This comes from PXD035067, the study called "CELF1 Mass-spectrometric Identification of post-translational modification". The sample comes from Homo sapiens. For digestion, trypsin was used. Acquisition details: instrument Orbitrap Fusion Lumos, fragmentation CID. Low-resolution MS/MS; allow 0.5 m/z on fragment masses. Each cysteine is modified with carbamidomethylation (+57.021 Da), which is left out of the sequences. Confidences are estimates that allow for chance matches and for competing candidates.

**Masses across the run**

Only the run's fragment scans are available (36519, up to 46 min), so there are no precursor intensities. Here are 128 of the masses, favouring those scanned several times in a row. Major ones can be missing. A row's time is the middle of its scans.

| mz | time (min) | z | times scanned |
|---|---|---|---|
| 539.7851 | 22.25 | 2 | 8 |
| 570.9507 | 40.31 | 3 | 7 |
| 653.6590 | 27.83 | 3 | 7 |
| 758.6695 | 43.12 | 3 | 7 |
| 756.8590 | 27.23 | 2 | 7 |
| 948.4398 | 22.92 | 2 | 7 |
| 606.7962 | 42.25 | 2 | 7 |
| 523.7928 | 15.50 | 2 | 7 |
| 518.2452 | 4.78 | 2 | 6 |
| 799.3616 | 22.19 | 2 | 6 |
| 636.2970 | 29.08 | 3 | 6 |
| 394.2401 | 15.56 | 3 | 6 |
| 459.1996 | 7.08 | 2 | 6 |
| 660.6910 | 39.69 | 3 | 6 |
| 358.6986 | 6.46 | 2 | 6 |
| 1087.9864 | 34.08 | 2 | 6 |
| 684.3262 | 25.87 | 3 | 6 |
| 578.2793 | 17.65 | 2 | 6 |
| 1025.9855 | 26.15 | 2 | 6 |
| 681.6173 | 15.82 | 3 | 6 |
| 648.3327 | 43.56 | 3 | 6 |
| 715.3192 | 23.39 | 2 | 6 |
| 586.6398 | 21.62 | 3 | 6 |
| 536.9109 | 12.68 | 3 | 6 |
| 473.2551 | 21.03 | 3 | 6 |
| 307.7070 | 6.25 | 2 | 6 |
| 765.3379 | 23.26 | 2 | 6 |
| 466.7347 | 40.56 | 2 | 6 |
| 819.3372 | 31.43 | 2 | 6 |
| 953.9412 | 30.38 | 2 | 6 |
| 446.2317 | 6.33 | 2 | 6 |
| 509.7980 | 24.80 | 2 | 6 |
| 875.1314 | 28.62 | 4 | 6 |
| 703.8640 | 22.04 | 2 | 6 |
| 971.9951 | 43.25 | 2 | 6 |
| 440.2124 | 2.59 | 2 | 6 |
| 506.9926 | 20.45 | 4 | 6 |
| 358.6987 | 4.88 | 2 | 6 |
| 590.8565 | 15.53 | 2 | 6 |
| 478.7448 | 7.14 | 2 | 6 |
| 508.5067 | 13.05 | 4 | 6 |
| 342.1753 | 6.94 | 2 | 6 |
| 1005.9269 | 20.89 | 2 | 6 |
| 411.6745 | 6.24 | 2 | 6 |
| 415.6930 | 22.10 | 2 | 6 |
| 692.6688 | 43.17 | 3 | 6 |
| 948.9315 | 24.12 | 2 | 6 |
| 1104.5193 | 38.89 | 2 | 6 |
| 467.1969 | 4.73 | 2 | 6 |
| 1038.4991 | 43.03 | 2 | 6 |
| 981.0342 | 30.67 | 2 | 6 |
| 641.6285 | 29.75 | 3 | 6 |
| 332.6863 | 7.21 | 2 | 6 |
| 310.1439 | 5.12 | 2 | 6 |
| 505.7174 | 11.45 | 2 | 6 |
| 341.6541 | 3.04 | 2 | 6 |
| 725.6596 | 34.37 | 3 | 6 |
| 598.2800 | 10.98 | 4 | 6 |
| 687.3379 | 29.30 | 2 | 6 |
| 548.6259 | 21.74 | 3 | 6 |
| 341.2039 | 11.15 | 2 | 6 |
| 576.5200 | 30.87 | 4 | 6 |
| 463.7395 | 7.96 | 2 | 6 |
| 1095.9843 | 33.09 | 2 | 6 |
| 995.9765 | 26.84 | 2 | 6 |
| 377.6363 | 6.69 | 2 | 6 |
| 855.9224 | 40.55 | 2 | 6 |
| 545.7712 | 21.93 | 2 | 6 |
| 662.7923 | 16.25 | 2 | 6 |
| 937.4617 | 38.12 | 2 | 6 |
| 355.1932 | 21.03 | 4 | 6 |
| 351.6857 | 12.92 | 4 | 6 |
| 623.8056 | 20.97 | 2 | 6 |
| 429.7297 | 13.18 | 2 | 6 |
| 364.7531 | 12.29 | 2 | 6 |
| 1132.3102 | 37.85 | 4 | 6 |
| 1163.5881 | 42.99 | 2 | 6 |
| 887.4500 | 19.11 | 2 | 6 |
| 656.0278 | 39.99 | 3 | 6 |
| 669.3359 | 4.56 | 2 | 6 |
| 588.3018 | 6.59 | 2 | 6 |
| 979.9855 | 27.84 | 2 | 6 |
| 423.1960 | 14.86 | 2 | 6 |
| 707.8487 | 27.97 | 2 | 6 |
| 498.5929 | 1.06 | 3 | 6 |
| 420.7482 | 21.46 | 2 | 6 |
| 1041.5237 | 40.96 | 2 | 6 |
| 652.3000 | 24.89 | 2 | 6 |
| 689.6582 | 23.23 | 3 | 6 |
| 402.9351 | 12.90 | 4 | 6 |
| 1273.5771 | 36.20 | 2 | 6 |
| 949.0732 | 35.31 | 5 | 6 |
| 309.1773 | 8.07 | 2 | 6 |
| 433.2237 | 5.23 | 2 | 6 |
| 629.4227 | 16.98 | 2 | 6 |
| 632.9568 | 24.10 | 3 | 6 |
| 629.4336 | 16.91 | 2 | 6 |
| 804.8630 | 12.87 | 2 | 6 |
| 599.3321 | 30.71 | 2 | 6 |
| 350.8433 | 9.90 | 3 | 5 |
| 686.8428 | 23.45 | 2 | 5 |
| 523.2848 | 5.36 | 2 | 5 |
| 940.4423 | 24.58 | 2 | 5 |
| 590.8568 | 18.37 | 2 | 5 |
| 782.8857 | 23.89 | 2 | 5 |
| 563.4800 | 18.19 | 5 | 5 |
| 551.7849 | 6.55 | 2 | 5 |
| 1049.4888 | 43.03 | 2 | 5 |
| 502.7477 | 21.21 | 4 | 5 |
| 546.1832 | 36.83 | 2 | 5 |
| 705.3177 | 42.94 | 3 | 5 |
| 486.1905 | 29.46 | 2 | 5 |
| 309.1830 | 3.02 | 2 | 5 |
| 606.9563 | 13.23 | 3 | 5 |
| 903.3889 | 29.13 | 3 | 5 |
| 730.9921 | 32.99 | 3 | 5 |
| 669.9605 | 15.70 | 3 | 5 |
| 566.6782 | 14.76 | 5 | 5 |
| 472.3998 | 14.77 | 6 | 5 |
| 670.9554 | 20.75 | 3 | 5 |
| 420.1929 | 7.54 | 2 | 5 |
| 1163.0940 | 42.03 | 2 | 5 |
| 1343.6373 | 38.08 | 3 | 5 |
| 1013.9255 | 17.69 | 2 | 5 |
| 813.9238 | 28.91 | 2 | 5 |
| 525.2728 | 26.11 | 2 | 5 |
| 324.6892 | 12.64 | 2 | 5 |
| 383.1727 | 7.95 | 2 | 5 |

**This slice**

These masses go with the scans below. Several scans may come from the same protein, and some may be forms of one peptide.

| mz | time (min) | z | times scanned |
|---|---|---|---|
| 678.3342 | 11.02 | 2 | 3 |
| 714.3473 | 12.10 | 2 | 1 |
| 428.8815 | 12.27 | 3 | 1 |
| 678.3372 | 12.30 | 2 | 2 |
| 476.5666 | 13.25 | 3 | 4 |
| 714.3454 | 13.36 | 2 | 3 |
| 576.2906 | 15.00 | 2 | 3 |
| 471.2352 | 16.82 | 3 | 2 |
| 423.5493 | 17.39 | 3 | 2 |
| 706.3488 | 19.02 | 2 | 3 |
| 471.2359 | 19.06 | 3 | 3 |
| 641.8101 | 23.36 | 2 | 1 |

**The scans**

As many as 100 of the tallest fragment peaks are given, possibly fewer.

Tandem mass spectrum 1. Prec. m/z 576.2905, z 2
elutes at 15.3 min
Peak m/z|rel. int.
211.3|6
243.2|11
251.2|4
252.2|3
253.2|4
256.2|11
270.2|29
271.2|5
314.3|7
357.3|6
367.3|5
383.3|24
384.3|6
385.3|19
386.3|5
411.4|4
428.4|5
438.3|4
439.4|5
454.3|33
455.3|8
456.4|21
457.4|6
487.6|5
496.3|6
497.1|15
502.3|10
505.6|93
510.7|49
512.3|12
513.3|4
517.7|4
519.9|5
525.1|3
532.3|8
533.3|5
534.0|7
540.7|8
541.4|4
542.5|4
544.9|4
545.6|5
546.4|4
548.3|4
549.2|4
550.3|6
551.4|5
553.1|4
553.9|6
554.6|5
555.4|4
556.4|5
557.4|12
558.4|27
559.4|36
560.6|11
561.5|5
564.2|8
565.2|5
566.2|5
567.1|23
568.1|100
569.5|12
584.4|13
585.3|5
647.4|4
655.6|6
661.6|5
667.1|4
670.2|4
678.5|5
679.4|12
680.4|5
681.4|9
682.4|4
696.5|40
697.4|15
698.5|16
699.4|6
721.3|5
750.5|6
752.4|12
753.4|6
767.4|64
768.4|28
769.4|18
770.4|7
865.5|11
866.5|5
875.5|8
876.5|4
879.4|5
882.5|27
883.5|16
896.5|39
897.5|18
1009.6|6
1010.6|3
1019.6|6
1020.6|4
Peak identities:
y2 +HN	270.2
y3 +L	383.3
y4 +A	454.3
y6 +QN	696.5
y7 +A	767.4
y8 +E	896.5
y9 +L	1009.6
y9(2+)	505.6
b3 +AAL	256.2
b4 +E	385.3
b5 +A	456.4
b6 +Q	584.4
b7 +N	698.5
b9 +AL	882.5
b10 +H	1019.6
b10(2+)	510.7
y2-NH3	253.2
y6-NH3	679.4
y7-NH3	750.5
y8-NH3	879.4
b4-H2O	367.3
b5-H2O	438.3
b7-NH3	681.4
b8-NH3	752.4
b9-NH3	865.5
a4	357.3
a5	428.4
b4 13C	386.3
y4 13C	455.3
b5 13C	457.4
b6 13C	585.3
b7-NH3 13C	682.4
y6 13C	697.4
b7 13C	699.4
b8-NH3 13C	753.4
y7 13C	768.4
b9-NH3 13C	866.5
b9 13C	883.5
y8 13C	897.5
y9 13C	1010.6
b10 13C	1020.6
Peptide call: AALEAQNALHN [0.99]
Source protein: CUGBP Elav-like family member 1 (CELF1, Q92879) (or a close relative)

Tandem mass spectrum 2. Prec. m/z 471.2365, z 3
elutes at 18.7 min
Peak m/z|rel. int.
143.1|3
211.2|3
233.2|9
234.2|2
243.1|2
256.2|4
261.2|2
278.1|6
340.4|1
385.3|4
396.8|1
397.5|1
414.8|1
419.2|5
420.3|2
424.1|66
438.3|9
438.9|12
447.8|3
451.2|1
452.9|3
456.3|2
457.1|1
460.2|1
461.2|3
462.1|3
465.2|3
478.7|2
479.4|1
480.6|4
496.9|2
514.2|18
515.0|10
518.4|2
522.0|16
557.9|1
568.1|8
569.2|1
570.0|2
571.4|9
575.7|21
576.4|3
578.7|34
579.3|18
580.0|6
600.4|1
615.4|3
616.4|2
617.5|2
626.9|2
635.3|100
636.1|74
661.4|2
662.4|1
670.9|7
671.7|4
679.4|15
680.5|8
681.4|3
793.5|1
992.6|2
Against scan 1, the neutral mass is about 260.12 Da heavier. Recurring here: that scan's b3 and b5. Shifted by that mass, divided by the ion's charge: that scan's y9(2+) to 635.3 (y11(2+) here).
Peak identities:
y2 +MK	278.1
y8(2+)	478.7
y9(2+) +A	514.2
y10(2+) +E	578.7
y11(2+) +L	635.3
y11(3+)	424.1
y12(2+) +A	670.9
y12(3+)	447.8
b2 +AA	143.1
b3 +L	256.2
b5 +EA	456.3
b11(2+)	568.1
b5-H2O	438.3
Peptide call: AALEAQNALHN[Deamidated]MK [0.75]; else AALEAQN[Deamidated]ALHNMK [0.15]
The peaks do not settle the modification site.
Source protein: CUGBP Elav-like family member 1 (CELF1, Q92879)

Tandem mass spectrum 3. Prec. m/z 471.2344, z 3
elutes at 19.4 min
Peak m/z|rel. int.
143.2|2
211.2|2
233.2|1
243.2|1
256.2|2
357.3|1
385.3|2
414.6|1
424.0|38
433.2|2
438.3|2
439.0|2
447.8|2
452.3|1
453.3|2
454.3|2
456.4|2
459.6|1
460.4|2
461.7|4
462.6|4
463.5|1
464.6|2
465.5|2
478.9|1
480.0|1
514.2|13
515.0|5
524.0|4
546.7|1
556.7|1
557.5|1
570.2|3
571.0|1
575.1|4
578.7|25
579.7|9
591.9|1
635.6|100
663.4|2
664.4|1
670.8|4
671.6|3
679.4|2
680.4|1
Against scan 1, the neutral mass is about 260.11 Da heavier. Shared peaks include that scan's b3, b4 and b5. Shifted by that mass, divided by the ion's charge: scan 1's y9(2+) to 635.6 (y11(2+) here).
Peak identities:
y9(2+)	514.2
y10(2+) +E	578.7
y11(2+) +L	635.6
y11(3+)	424.0
b3 +AAL	256.2
b4 +E	385.3
b5 +A	456.4
b5-H2O	438.3
Peptide call: AALEAQN[Deamidated]ALHNMK [0.50]; else AALEAQNALHN[Deamidated]MK [0.30]; else AALEAQ[Deamidated]NALHNMK [0.10]
The peaks do not settle the modification site.
Source protein: CUGBP Elav-like family member 1 (CELF1, Q92879)

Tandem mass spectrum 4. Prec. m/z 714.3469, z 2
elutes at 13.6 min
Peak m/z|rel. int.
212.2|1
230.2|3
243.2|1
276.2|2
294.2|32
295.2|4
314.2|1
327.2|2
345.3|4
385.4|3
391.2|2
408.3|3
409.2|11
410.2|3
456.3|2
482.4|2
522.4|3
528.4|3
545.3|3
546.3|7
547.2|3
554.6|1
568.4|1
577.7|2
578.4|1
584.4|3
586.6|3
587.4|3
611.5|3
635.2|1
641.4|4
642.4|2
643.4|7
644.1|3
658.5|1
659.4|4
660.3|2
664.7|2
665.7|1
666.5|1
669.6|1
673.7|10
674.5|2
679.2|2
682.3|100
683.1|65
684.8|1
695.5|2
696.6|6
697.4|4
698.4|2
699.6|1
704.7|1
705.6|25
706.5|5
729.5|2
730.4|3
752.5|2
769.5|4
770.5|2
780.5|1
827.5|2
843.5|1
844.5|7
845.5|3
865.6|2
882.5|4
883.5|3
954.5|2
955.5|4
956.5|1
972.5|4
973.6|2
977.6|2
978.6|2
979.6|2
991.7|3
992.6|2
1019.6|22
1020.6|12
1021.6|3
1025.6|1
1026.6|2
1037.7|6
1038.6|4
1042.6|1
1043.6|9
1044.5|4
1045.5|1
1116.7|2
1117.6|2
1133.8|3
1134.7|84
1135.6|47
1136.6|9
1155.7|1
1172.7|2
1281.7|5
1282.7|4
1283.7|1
Relative to scan 1, this peptide measures about 276.11 Da heavier. Recurring here: scan 1's b4, b5, b6, b7, b9 and b10. Moved by the same mass: that scan's y2 to 546.3 (y4 here), y3 to 659.4 (y5 here), y4 to 730.4 (y6 here), y6 to 972.5 (y8 here), y7 to 1043.6 (y9 here).
Peak identities:
y2 +M[Oxidation]K	294.2
y3 +N[Deamidated]	409.2
y4 +H	546.3
y5 +L	659.4
y6 +A	730.4
y7 +N	844.5
y8 +Q	972.5
y9 +A	1043.6
y9(2+)	522.4
y10 +E	1172.7
y11(2+) +L	643.4
b4	385.4
b5 +A	456.3
b6 +Q	584.4
b7 +N	698.4
b8 +A	769.5
b9 +L	882.5
b10 +H	1019.6
b11 +N[Deamidated]	1134.7
b12 +M[Oxidation]	1281.7
y4-H2O	528.4
y8-NH3	955.5
b9-NH3	865.6
precursor-H2O(2+)	705.6
y3 13C	410.2
y4 13C	547.2
y5 13C	660.3
b7 13C	699.6
b8 13C	770.5
y7 13C	845.5
b9 13C	883.5
y8-NH3 13C	956.5
y8 13C	973.6
b10 13C	1020.6
y9 13C	1044.5
b11 13C	1135.6
b12 13C	1282.7
Peptide call: AALEAQNALHN[Deamidated]M[Oxidation]K [0.99]
Source protein: CUGBP Elav-like family member 1 (CELF1, Q92879)

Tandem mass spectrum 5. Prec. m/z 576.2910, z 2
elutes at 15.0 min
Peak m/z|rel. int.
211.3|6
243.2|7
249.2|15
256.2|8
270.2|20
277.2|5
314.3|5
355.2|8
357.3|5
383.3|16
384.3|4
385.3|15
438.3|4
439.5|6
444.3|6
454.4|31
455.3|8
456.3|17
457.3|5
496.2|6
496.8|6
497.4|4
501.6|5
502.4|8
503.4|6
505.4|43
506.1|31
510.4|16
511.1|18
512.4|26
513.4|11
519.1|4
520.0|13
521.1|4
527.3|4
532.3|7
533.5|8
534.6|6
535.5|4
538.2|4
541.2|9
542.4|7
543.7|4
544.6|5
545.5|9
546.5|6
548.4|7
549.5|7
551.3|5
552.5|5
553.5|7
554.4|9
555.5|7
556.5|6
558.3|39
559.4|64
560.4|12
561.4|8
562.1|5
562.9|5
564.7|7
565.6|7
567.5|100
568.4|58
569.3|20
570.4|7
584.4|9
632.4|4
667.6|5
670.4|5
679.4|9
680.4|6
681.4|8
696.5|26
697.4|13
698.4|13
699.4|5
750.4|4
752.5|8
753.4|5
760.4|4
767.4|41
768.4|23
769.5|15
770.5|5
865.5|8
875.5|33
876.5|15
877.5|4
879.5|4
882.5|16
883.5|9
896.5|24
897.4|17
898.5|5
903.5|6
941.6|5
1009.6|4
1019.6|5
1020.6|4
Same precursor as scan 1 and at about the same time. Recurring here: scan 1's y2, y3, y4, y6, y7, y8, y9 and y9(2+).
Peak identities:
y2 +HN	270.2
y3 +L	383.3
y4 +A	454.4
y6 +QN	696.5
y7 +A	767.4
y8 +E	896.5
y9 +L	1009.6
y9(2+)	505.4
b3 +AAL	256.2
b4 +E	385.3
b5 +A	456.3
b6 +Q	584.4
b7 +N	698.4
b8 +A	769.5
b9 +L	882.5
b10 +H	1019.6
b10(2+)	510.4
y5-NH3	551.3
y6-NH3	679.4
y7-NH3	750.4
y8-NH3	879.5
b5-H2O	438.3
b7-NH3	681.4
b8-NH3	752.5
b9-NH3	865.5
a4	357.3
a7	670.4
precursor-H2O(2+)	567.5
y4 13C	455.3
b5 13C	457.3
y6 13C	697.4
b7 13C	699.4
b8-NH3 13C	753.4
y7 13C	768.4
b8 13C	770.5
b9 13C	883.5
y8 13C	897.4
b10 13C	1020.6
Peptide call: AALEAQNALHN [0.99]
Source protein: CUGBP Elav-like family member 1 (CELF1, Q92879) (or a close relative)

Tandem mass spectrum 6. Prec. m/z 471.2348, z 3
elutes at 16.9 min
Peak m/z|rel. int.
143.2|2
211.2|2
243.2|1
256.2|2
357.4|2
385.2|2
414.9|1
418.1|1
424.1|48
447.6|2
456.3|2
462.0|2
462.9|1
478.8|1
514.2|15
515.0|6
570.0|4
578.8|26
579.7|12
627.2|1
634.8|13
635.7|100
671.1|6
Compared with scan 4, this peptide measures about 16.00 Da lighter. The peaks in common include that scan's b4. Moved by the same mass, divided by the ion's charge: scan 4's y9(2+) to 514.2, y11(2+) to 635.7.
Peak identities:
y9(2+)	514.2
y10(2+) +E	578.8
y11(2+) +L	635.7
y11(3+)	424.1
y12(2+) +A	671.1
b2 +AA	143.2
b3 +L	256.2
b4 +E	385.2
y10-H2O(2+)	570.0
Peptide call: AALEAQN[Deamidated]ALHNMK [0.60]; else AALEAQNALHN[Deamidated]MK [0.30]; else AALEAQ[Deamidated]NALHNMK [0.05]
The peaks do not settle the modification site.
Source protein: CUGBP Elav-like family member 1 (CELF1, Q92879)

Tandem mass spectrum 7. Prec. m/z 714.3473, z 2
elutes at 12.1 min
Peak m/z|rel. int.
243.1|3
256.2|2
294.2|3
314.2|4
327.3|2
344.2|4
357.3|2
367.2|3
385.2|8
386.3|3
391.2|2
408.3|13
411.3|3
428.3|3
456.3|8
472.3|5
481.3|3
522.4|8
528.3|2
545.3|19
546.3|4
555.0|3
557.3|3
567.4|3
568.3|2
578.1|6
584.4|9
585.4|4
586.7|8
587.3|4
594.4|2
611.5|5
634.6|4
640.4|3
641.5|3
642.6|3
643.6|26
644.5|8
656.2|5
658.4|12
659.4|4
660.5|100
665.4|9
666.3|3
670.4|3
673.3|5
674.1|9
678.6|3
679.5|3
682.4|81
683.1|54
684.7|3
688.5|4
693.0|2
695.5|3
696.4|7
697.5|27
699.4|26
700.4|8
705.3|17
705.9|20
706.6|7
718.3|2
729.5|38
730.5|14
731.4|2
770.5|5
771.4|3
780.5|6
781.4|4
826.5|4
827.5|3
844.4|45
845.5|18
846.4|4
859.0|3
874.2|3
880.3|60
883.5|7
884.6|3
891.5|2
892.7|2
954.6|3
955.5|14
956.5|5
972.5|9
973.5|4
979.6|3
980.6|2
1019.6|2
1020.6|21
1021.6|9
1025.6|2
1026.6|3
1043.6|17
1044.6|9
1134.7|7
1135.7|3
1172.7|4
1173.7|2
The same precursor as scan 4, but 2 min earlier. A modification may sit on another residue here, which would move the fragments between the two sites. Recurring here: scan 4's b6, b11, y2, y7, y8, y9, y10 and y11(2+).
Peak identities:
y2 +M[Oxidation]K	294.2
y3 +N	408.3
y4 +H	545.3
y5 +L	658.4
y6 +A	729.5
y7 +N[Deamidated]	844.4
y8 +Q	972.5
y9 +A	1043.6
y10 +E	1172.7
y10(2+)	586.7
y11(2+) +L	643.6
b3 +AAL	256.2
b4 +E	385.2
b5 +A	456.3
b6 +Q	584.4
b7 +N[Deamidated]	699.4
b8 +A	770.5
b9 +L	883.5
b10 +H	1020.6
b11 +N	1134.7
y3-NH3	391.2
y4-NH3	528.3
y5-H2O	640.4
y8-NH3	955.5
b4-H2O	367.2
b6-NH3	567.4
b7-NH3	682.4
a4	357.3
a5	428.3
precursor-H2O(2+)	705.3
b4 13C	386.3
y4 13C	546.3
b6 13C	585.4
y5 13C	659.4
b7 13C	700.4
y6 13C	730.5
b8 13C	771.4
y7 13C	845.5
b9 13C	884.6
y8-NH3 13C	956.5
y8 13C	973.5
b10 13C	1021.6
y9 13C	1044.6
b11 13C	1135.7
y10 13C	1173.7
Peptide call: AALEAQN[Deamidated]ALHNM[Oxidation]K [0.99]
Source protein: CUGBP Elav-like family member 1 (CELF1, Q92879)

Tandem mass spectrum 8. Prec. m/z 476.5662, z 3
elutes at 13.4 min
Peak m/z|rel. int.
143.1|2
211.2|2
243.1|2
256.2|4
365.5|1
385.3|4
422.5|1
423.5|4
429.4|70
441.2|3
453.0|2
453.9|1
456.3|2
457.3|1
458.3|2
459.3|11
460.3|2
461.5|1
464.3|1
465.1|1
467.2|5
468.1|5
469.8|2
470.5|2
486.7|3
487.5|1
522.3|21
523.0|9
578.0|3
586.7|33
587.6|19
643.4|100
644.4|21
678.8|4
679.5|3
Peak identities:
y8(2+)	486.7
y9(2+) +A	522.3
y10(2+) +E	586.7
y11(2+) +L	643.4
y11(3+)	429.4
y12(2+) +A	678.8
b3 +AAL	256.2
b5 +EA	456.3
Peptide call: AALEAQNALHN[Deamidated]M[Oxidation]K [0.45]; else AALEAQN[Deamidated]ALHNM[Oxidation]K [0.40]; else AALEAQ[Deamidated]NALHNM[Oxidation]K [0.10]
The peaks do not settle the modification site.
Source protein: CUGBP Elav-like family member 1 (CELF1, Q92879)

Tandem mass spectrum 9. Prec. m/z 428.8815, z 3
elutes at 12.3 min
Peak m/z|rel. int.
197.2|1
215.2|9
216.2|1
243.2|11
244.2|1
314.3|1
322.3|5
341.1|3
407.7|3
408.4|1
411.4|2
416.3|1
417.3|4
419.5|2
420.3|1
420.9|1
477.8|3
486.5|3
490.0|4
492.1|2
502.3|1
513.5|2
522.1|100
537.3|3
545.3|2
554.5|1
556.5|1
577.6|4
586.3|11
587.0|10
Peak identities:
y8(2+)	486.5
y9(2+) +A	522.1
y10(2+) +E	586.3
b2 +LE	243.2
a2	215.2
Peptide call: LEAQNALHNM[Oxidation]K [0.99]
Source protein: CUGBP Elav-like family member 1 (CELF1, Q92879)

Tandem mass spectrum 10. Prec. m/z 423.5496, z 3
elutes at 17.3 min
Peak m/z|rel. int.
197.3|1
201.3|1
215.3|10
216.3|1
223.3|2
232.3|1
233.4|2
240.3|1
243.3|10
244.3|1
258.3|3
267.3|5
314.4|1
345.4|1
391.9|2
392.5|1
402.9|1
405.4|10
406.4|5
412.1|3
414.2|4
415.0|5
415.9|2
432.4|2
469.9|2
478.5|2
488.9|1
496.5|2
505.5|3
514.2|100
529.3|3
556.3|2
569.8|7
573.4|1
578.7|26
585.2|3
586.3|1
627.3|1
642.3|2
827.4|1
Relative to scan 9, this peptide measures about 16.00 Da lighter. The peaks in common include scan 9's b2. Shifted by that mass, divided by the ion's charge: that scan's y8(2+) to 478.5, y9(2+) to 514.2, y10(2+) to 578.7.
Peak identities:
y4	529.3
y5 +L	642.3
y7 +NA	827.4
y8(2+) +Q	478.5
y9(2+) +A	514.2
y10(2+) +E	578.7
b2 +LE	243.3
b5 +AQN	556.3
b6 +A	627.3
y7-H2O(2+)	405.4
Peptide call: LEAQNALHNMK [0.99]
Source protein: CUGBP Elav-like family member 1 (CELF1, Q92879)

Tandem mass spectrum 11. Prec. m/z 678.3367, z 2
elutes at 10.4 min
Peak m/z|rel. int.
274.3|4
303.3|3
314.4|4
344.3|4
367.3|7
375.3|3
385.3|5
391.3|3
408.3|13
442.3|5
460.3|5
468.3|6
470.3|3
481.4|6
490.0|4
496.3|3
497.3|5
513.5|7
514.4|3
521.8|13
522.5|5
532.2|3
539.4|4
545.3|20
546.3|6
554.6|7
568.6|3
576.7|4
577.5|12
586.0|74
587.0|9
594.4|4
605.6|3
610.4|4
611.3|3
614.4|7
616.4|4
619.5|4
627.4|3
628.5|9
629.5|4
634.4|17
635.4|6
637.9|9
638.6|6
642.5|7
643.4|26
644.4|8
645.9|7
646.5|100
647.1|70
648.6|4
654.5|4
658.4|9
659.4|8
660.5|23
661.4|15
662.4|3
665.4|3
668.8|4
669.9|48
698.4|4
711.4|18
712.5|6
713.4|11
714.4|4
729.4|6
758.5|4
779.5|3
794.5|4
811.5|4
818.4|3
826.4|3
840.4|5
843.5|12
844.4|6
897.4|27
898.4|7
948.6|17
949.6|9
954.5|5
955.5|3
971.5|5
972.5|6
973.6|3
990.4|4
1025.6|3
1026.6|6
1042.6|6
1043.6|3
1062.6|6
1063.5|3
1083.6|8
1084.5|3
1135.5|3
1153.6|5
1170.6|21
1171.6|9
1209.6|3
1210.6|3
Compared with scan 4, the neutral mass is about 72.02 Da lighter. Shifted by that mass: that scan's b11 to 1062.6 (b10 here), b12 to 1209.6 (b11 here), y6 to 658.4 (y5 here), y9 to 971.5 (y8 here).
Peak identities:
y3 +NM[Oxidation]K	408.3
y4 +H	545.3
y5 +L	658.4
y6 +A	729.4
y7 +N	843.5
y8 +Q	971.5
y9 +A	1042.6
y9(2+)	521.8
y10 +E	1171.6
y10(2+)	586.0
b4	385.3
b6 +QN	627.4
b7 +A	698.4
b8 +L	811.5
b9 +H	948.6
b10 +N	1062.6
b11 +M[Oxidation]	1209.6
y3-NH3	391.3
y6-H2O	711.4
y7-NH3	826.4
y8-NH3	954.5
y10-H2O	1153.6
y10-H2O(2+)	577.5
b4-H2O	367.3
b5-NH3	496.3
b6-NH3	610.4
b8-NH3	794.5
y4 13C	546.3
y7 13C	844.4
b9 13C	949.6
y8-NH3 13C	955.5
y9 13C	1043.6
b10 13C	1063.5
b11 13C	1210.6
Peptide call: ALEAQNALHNM[Oxidation]K [0.99]
Source protein: CUGBP Elav-like family member 1 (CELF1, Q92879)

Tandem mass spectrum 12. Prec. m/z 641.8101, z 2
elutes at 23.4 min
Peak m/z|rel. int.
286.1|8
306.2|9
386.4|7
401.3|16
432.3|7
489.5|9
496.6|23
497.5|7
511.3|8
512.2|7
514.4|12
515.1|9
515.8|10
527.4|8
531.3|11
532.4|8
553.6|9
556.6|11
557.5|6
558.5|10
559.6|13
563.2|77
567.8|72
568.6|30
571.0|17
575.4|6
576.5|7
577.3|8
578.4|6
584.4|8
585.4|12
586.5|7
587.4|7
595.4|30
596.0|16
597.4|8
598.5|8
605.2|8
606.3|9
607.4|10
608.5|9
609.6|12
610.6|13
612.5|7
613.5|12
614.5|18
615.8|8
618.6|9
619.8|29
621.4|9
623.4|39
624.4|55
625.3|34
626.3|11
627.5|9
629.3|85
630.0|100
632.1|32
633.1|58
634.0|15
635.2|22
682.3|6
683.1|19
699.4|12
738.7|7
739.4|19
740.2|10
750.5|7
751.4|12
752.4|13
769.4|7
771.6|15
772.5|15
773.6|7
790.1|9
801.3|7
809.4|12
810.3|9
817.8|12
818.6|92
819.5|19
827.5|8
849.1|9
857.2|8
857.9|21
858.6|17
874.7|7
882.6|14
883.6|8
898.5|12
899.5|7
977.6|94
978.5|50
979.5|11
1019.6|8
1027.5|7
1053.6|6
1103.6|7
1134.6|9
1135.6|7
Compared with scan 5, the neutral mass is about 131.04 Da heavier. Shared peaks include that scan's b6, b8, b9 and b10. Shifted by that mass: scan 5's y2 to 401.3 (y3 here), y4 to 585.4 (y5 here), y6 to 827.5 (y7 here), y7 to 898.5 (y8 here), y8 to 1027.5 (y9 here).
Peak identities:
y3 +HNM	401.3
y5 +AL	585.4
y6 +N	699.4
y7 +Q	827.5
y8 +A	898.5
y9 +E	1027.5
y10(2+) +L	571.0
y11(2+) +A	606.3
b6	584.4
b8 +NA	769.4
b9 +L	882.6
b10 +H	1019.6
y6-NH3	682.3
b8-H2O	751.4
b8-NH3	752.4
y4 or y9(2+)	514.4
precursor-H2O(2+)	633.1
b9 13C	883.6
y8 13C	899.5
Peptide call: AALEAQNALHNM [0.99]
Source protein: CUGBP Elav-like family member 1 (CELF1, Q92879)

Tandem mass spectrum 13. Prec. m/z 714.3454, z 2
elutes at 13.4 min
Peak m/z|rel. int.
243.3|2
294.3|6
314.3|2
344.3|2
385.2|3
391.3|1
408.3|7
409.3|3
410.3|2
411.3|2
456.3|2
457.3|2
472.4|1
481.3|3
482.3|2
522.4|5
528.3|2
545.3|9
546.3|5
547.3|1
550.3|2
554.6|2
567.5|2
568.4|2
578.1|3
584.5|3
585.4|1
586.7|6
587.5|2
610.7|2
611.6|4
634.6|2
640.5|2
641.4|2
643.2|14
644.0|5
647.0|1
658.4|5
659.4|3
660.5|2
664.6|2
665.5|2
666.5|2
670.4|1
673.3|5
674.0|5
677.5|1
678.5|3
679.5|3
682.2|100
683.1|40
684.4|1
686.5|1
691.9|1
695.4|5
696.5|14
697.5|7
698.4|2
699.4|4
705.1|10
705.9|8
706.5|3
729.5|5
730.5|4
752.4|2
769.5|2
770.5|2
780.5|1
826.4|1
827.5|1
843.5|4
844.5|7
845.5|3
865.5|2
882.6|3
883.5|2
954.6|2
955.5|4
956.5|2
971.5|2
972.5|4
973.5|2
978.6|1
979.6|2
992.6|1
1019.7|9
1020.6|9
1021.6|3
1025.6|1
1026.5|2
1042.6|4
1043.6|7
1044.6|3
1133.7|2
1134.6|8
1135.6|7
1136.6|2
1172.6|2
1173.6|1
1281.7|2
The same precursor as scan 4 and at about the same time. A modification may sit on another residue here, which would move the fragments between the two sites. Shared peaks include scan 4's b11, y2, y7, y8, y9, y9(2+), y10 and y11(2+).
Peak identities:
y2 +M[Oxidation]K	294.3
y3 +N	408.3
y4 +H	545.3
y5 +L	658.4
y6 +A	729.5
y7 +N[Deamidated]	844.5
y8 +Q	972.5
y9 +A	1043.6
y9(2+)	522.4
y10 +E	1172.6
y11(2+) +L	643.2
b4	385.2
b5 +A	456.3
b6 +Q	584.5
b7 +N[Deamidated]	699.4
b9 +AL	883.5
b10 +H	1020.6
b11 +N	1134.6
y8-H2O	954.6
y8-NH3	955.5
b9-H2O	865.5
precursor-H2O(2+)	705.1
b6 13C	585.4
y7 13C	845.5
y8-NH3 13C	956.5
y8 13C	973.5
b10 13C	1021.6
y9 13C	1044.6
b11 13C	1135.6
y10 13C	1173.6
Peptide call: AALEAQN[Deamidated]ALHNM[Oxidation]K [0.80]; else AALEAQNALHN[Deamidated]M[Oxidation]K [0.10]; else AALEAQ[Deamidated]NALHNM[Oxidation]K [0.05]
The peaks do not settle the modification site.
Source protein: CUGBP Elav-like family member 1 (CELF1, Q92879)

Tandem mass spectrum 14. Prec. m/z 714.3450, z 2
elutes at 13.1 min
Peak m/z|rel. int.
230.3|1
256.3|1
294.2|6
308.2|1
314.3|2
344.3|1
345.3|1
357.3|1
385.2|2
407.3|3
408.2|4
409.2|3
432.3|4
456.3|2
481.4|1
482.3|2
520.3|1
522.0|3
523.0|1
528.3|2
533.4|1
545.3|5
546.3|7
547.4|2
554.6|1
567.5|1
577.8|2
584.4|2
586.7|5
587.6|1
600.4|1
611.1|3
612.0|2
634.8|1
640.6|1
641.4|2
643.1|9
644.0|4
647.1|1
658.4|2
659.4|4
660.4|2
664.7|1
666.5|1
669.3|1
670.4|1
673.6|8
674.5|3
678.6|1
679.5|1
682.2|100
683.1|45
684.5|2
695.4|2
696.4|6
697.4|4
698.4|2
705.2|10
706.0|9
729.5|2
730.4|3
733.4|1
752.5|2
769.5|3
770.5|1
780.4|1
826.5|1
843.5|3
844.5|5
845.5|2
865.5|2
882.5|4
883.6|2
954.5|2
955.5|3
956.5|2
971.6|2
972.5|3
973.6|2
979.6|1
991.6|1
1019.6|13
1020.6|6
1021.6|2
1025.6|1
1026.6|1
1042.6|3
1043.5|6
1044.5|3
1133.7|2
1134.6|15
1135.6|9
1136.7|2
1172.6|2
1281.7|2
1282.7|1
The same precursor as scan 4. Shared peaks include scan 4's y4, y5, y6, y7, y8, y9, y10 and y11(2+).
Peak identities:
y2 +M[Oxidation]K	294.2
y3 +N[Deamidated]	409.2
y4 +H	546.3
y5 +L	659.4
y6 +A	730.4
y7 +N	844.5
y8 +Q	972.5
y9 +A	1043.5
y10 +E	1172.6
y11(2+) +L	643.1
b4	385.2
b6 +AQ	584.4
b7 +N	698.4
b8 +A	769.5
b9 +L	882.5
b10 +H	1019.6
b11 +N[Deamidated]	1134.6
y8-NH3	955.5
b9-NH3	865.5
precursor-H2O(2+)	705.2
y4 13C	547.4
y5 13C	660.4
b8 13C	770.5
y7 13C	845.5
b9 13C	883.6
y8-NH3 13C	956.5
y8 13C	973.6
b10 13C	1020.6
y9 13C	1044.5
b11 13C	1135.6
Peptide call: AALEAQNALHN[Deamidated]M[Oxidation]K [0.95]
Source protein: CUGBP Elav-like family member 1 (CELF1, Q92879)

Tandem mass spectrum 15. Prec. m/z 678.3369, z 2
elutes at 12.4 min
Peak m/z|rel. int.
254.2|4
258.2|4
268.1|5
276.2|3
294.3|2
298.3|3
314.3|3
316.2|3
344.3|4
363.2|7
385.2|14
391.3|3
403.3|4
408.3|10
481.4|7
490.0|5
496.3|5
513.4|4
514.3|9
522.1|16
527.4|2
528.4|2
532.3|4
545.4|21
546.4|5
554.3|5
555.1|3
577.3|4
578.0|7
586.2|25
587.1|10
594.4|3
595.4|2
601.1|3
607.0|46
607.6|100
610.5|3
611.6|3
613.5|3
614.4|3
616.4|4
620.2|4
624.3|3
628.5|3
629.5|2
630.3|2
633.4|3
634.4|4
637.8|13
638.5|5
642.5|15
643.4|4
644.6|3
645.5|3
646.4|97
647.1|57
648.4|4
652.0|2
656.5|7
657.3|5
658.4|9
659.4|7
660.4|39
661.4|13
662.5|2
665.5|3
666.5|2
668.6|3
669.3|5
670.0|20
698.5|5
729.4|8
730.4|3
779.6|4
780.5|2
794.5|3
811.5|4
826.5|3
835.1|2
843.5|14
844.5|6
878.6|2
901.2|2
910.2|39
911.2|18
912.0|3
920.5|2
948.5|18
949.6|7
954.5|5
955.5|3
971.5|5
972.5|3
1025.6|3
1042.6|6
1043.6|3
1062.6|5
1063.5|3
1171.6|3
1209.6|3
The same precursor as scan 11, but 2 min later. The peaks in common include that scan's y5, y6, y7, y8, y9, y9(2+), y10 and y10(2+).
Peak identities:
y2 +M[Oxidation]K	294.3
y3 +N	408.3
y4 +H	545.4
y5 +L	658.4
y6 +A	729.4
y7 +N	843.5
y8 +Q	971.5
y9 +A	1042.6
y9(2+)	522.1
y10 +E	1171.6
y10(2+)	586.2
b3 +ALE	314.3
b4 +A	385.2
b5 +Q	513.4
b7 +NA	698.5
b8 +L	811.5
b9 +H	948.5
b10 +N	1062.6
b11 +M[Oxidation]	1209.6
y2-H2O	276.2
y3-NH3	391.3
y8-NH3	954.5
y9-NH3	1025.6
b5-NH3	496.3
b8-NH3	794.5
y4 13C	546.4
y6 13C	730.4
y7 13C	844.5
b9 13C	949.6
y8-NH3 13C	955.5
y8 13C	972.5
y9 13C	1043.6
b10 13C	1063.5
Peptide call: ALEAQNALHNM[Oxidation]K [0.99]
Source protein: CUGBP Elav-like family member 1 (CELF1, Q92879)

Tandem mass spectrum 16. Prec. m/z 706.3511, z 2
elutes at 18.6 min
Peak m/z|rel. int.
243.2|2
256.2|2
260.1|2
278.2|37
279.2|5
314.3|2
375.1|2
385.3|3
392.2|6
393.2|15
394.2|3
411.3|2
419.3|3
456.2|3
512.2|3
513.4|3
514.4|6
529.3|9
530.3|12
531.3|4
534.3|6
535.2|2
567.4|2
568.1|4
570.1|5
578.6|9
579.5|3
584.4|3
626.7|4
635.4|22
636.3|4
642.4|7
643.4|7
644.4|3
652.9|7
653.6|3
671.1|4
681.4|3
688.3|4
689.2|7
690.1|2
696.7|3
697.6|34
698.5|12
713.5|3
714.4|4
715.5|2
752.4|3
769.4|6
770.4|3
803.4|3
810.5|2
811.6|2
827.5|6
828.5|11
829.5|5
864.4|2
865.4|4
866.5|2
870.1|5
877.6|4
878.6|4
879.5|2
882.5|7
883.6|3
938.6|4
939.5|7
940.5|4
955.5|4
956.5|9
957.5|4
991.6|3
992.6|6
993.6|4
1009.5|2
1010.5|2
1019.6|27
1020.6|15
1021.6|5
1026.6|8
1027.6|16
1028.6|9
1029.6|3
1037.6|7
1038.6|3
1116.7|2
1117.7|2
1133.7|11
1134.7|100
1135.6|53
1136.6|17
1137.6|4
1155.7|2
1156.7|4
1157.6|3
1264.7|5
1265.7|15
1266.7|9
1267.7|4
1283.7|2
Relative to scan 14, the neutral mass is about 15.99 Da lighter. Shared peaks include scan 14's b4, b6, b8, b9, b10 and b11. Moved by the same mass: scan 14's y2 to 278.2, y3 to 393.2, y4 to 530.3, y5 to 643.4, y6 to 714.4.
Peak identities:
y2 +MK	278.2
y3 +N[Deamidated]	393.2
y4 +H	530.3
y5 +L	643.4
y6 +A	714.4
y7 +N	828.5
y8 +Q	956.5
y9 +A	1027.6
y10 +E	1156.7
y11(2+) +L	635.4
b3 +AAL	256.2
b4 +E	385.3
b5 +A	456.2
b6 +Q	584.4
b8 +NA	769.4
b9 +L	882.5
b10 +H	1019.6
b11 +N[Deamidated]	1134.7
b12 +M	1265.7
y7-H2O	810.5
y8-H2O	938.6
y8-NH3	939.5
b6-NH3	567.4
b7-NH3	681.4
b8-NH3	752.4
b9-NH3	865.4
b11-H2O	1116.7
b11-NH3	1117.7
a10	991.6
precursor-H2O(2+)	697.6
y3 13C	394.2
y4 13C	531.3
y5 13C	644.4
y6 13C	715.5
b8 13C	770.4
y7 13C	829.5
b9-NH3 13C	866.5
b9 13C	883.6
y8-NH3 13C	940.5
y8 13C	957.5
b10 13C	1020.6
y9 13C	1028.6
b11 13C	1135.6
y10 13C	1157.6
b12 13C	1266.7
Peptide call: AALEAQNALHN[Deamidated]MK [0.99]
Source protein: CUGBP Elav-like family member 1 (CELF1, Q92879)

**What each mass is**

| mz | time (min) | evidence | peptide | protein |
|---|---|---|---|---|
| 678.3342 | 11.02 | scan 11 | ALEAQNALHNM[Oxidation]K | CELF1 |
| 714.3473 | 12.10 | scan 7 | AALEAQN[Deamidated]ALHNM[Oxidation]K | CELF1 |
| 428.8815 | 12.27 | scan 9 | LEAQNALHNM[Oxidation]K | CELF1 |
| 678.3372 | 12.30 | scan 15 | ALEAQNALHNM[Oxidation]K | CELF1 |
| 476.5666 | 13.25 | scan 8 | AALEAQNALHN[Deamidated]M[Oxidation]K (site uncertain) | CELF1 |
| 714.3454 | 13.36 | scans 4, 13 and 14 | AALEAQNALHN[Deamidated]M[Oxidation]K | CELF1 |
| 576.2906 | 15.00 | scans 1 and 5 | AALEAQNALHN | CELF1 (or a close relative) |
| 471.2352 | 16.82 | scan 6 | AALEAQN[Deamidated]ALHNMK (site uncertain) | CELF1 |
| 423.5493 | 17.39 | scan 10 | LEAQNALHNMK | CELF1 |
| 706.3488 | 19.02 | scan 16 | AALEAQNALHN[Deamidated]MK | CELF1 |
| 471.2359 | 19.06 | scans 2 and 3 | AALEAQNALHN[Deamidated]MK (site uncertain) | CELF1 |
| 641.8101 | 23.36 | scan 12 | AALEAQNALHNM | CELF1 |

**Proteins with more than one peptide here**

- Scans 1, 2, 3, 4, 5, 6, 7, 8, 9, 10, 11, 12, 13, 14, 15 and 16: 5 peptides of CUGBP Elav-like family member 1 (CELF1, Q92879). These scans cover residues 71-83 of its 486 residues. 1 of the peptides could also come from a close relative.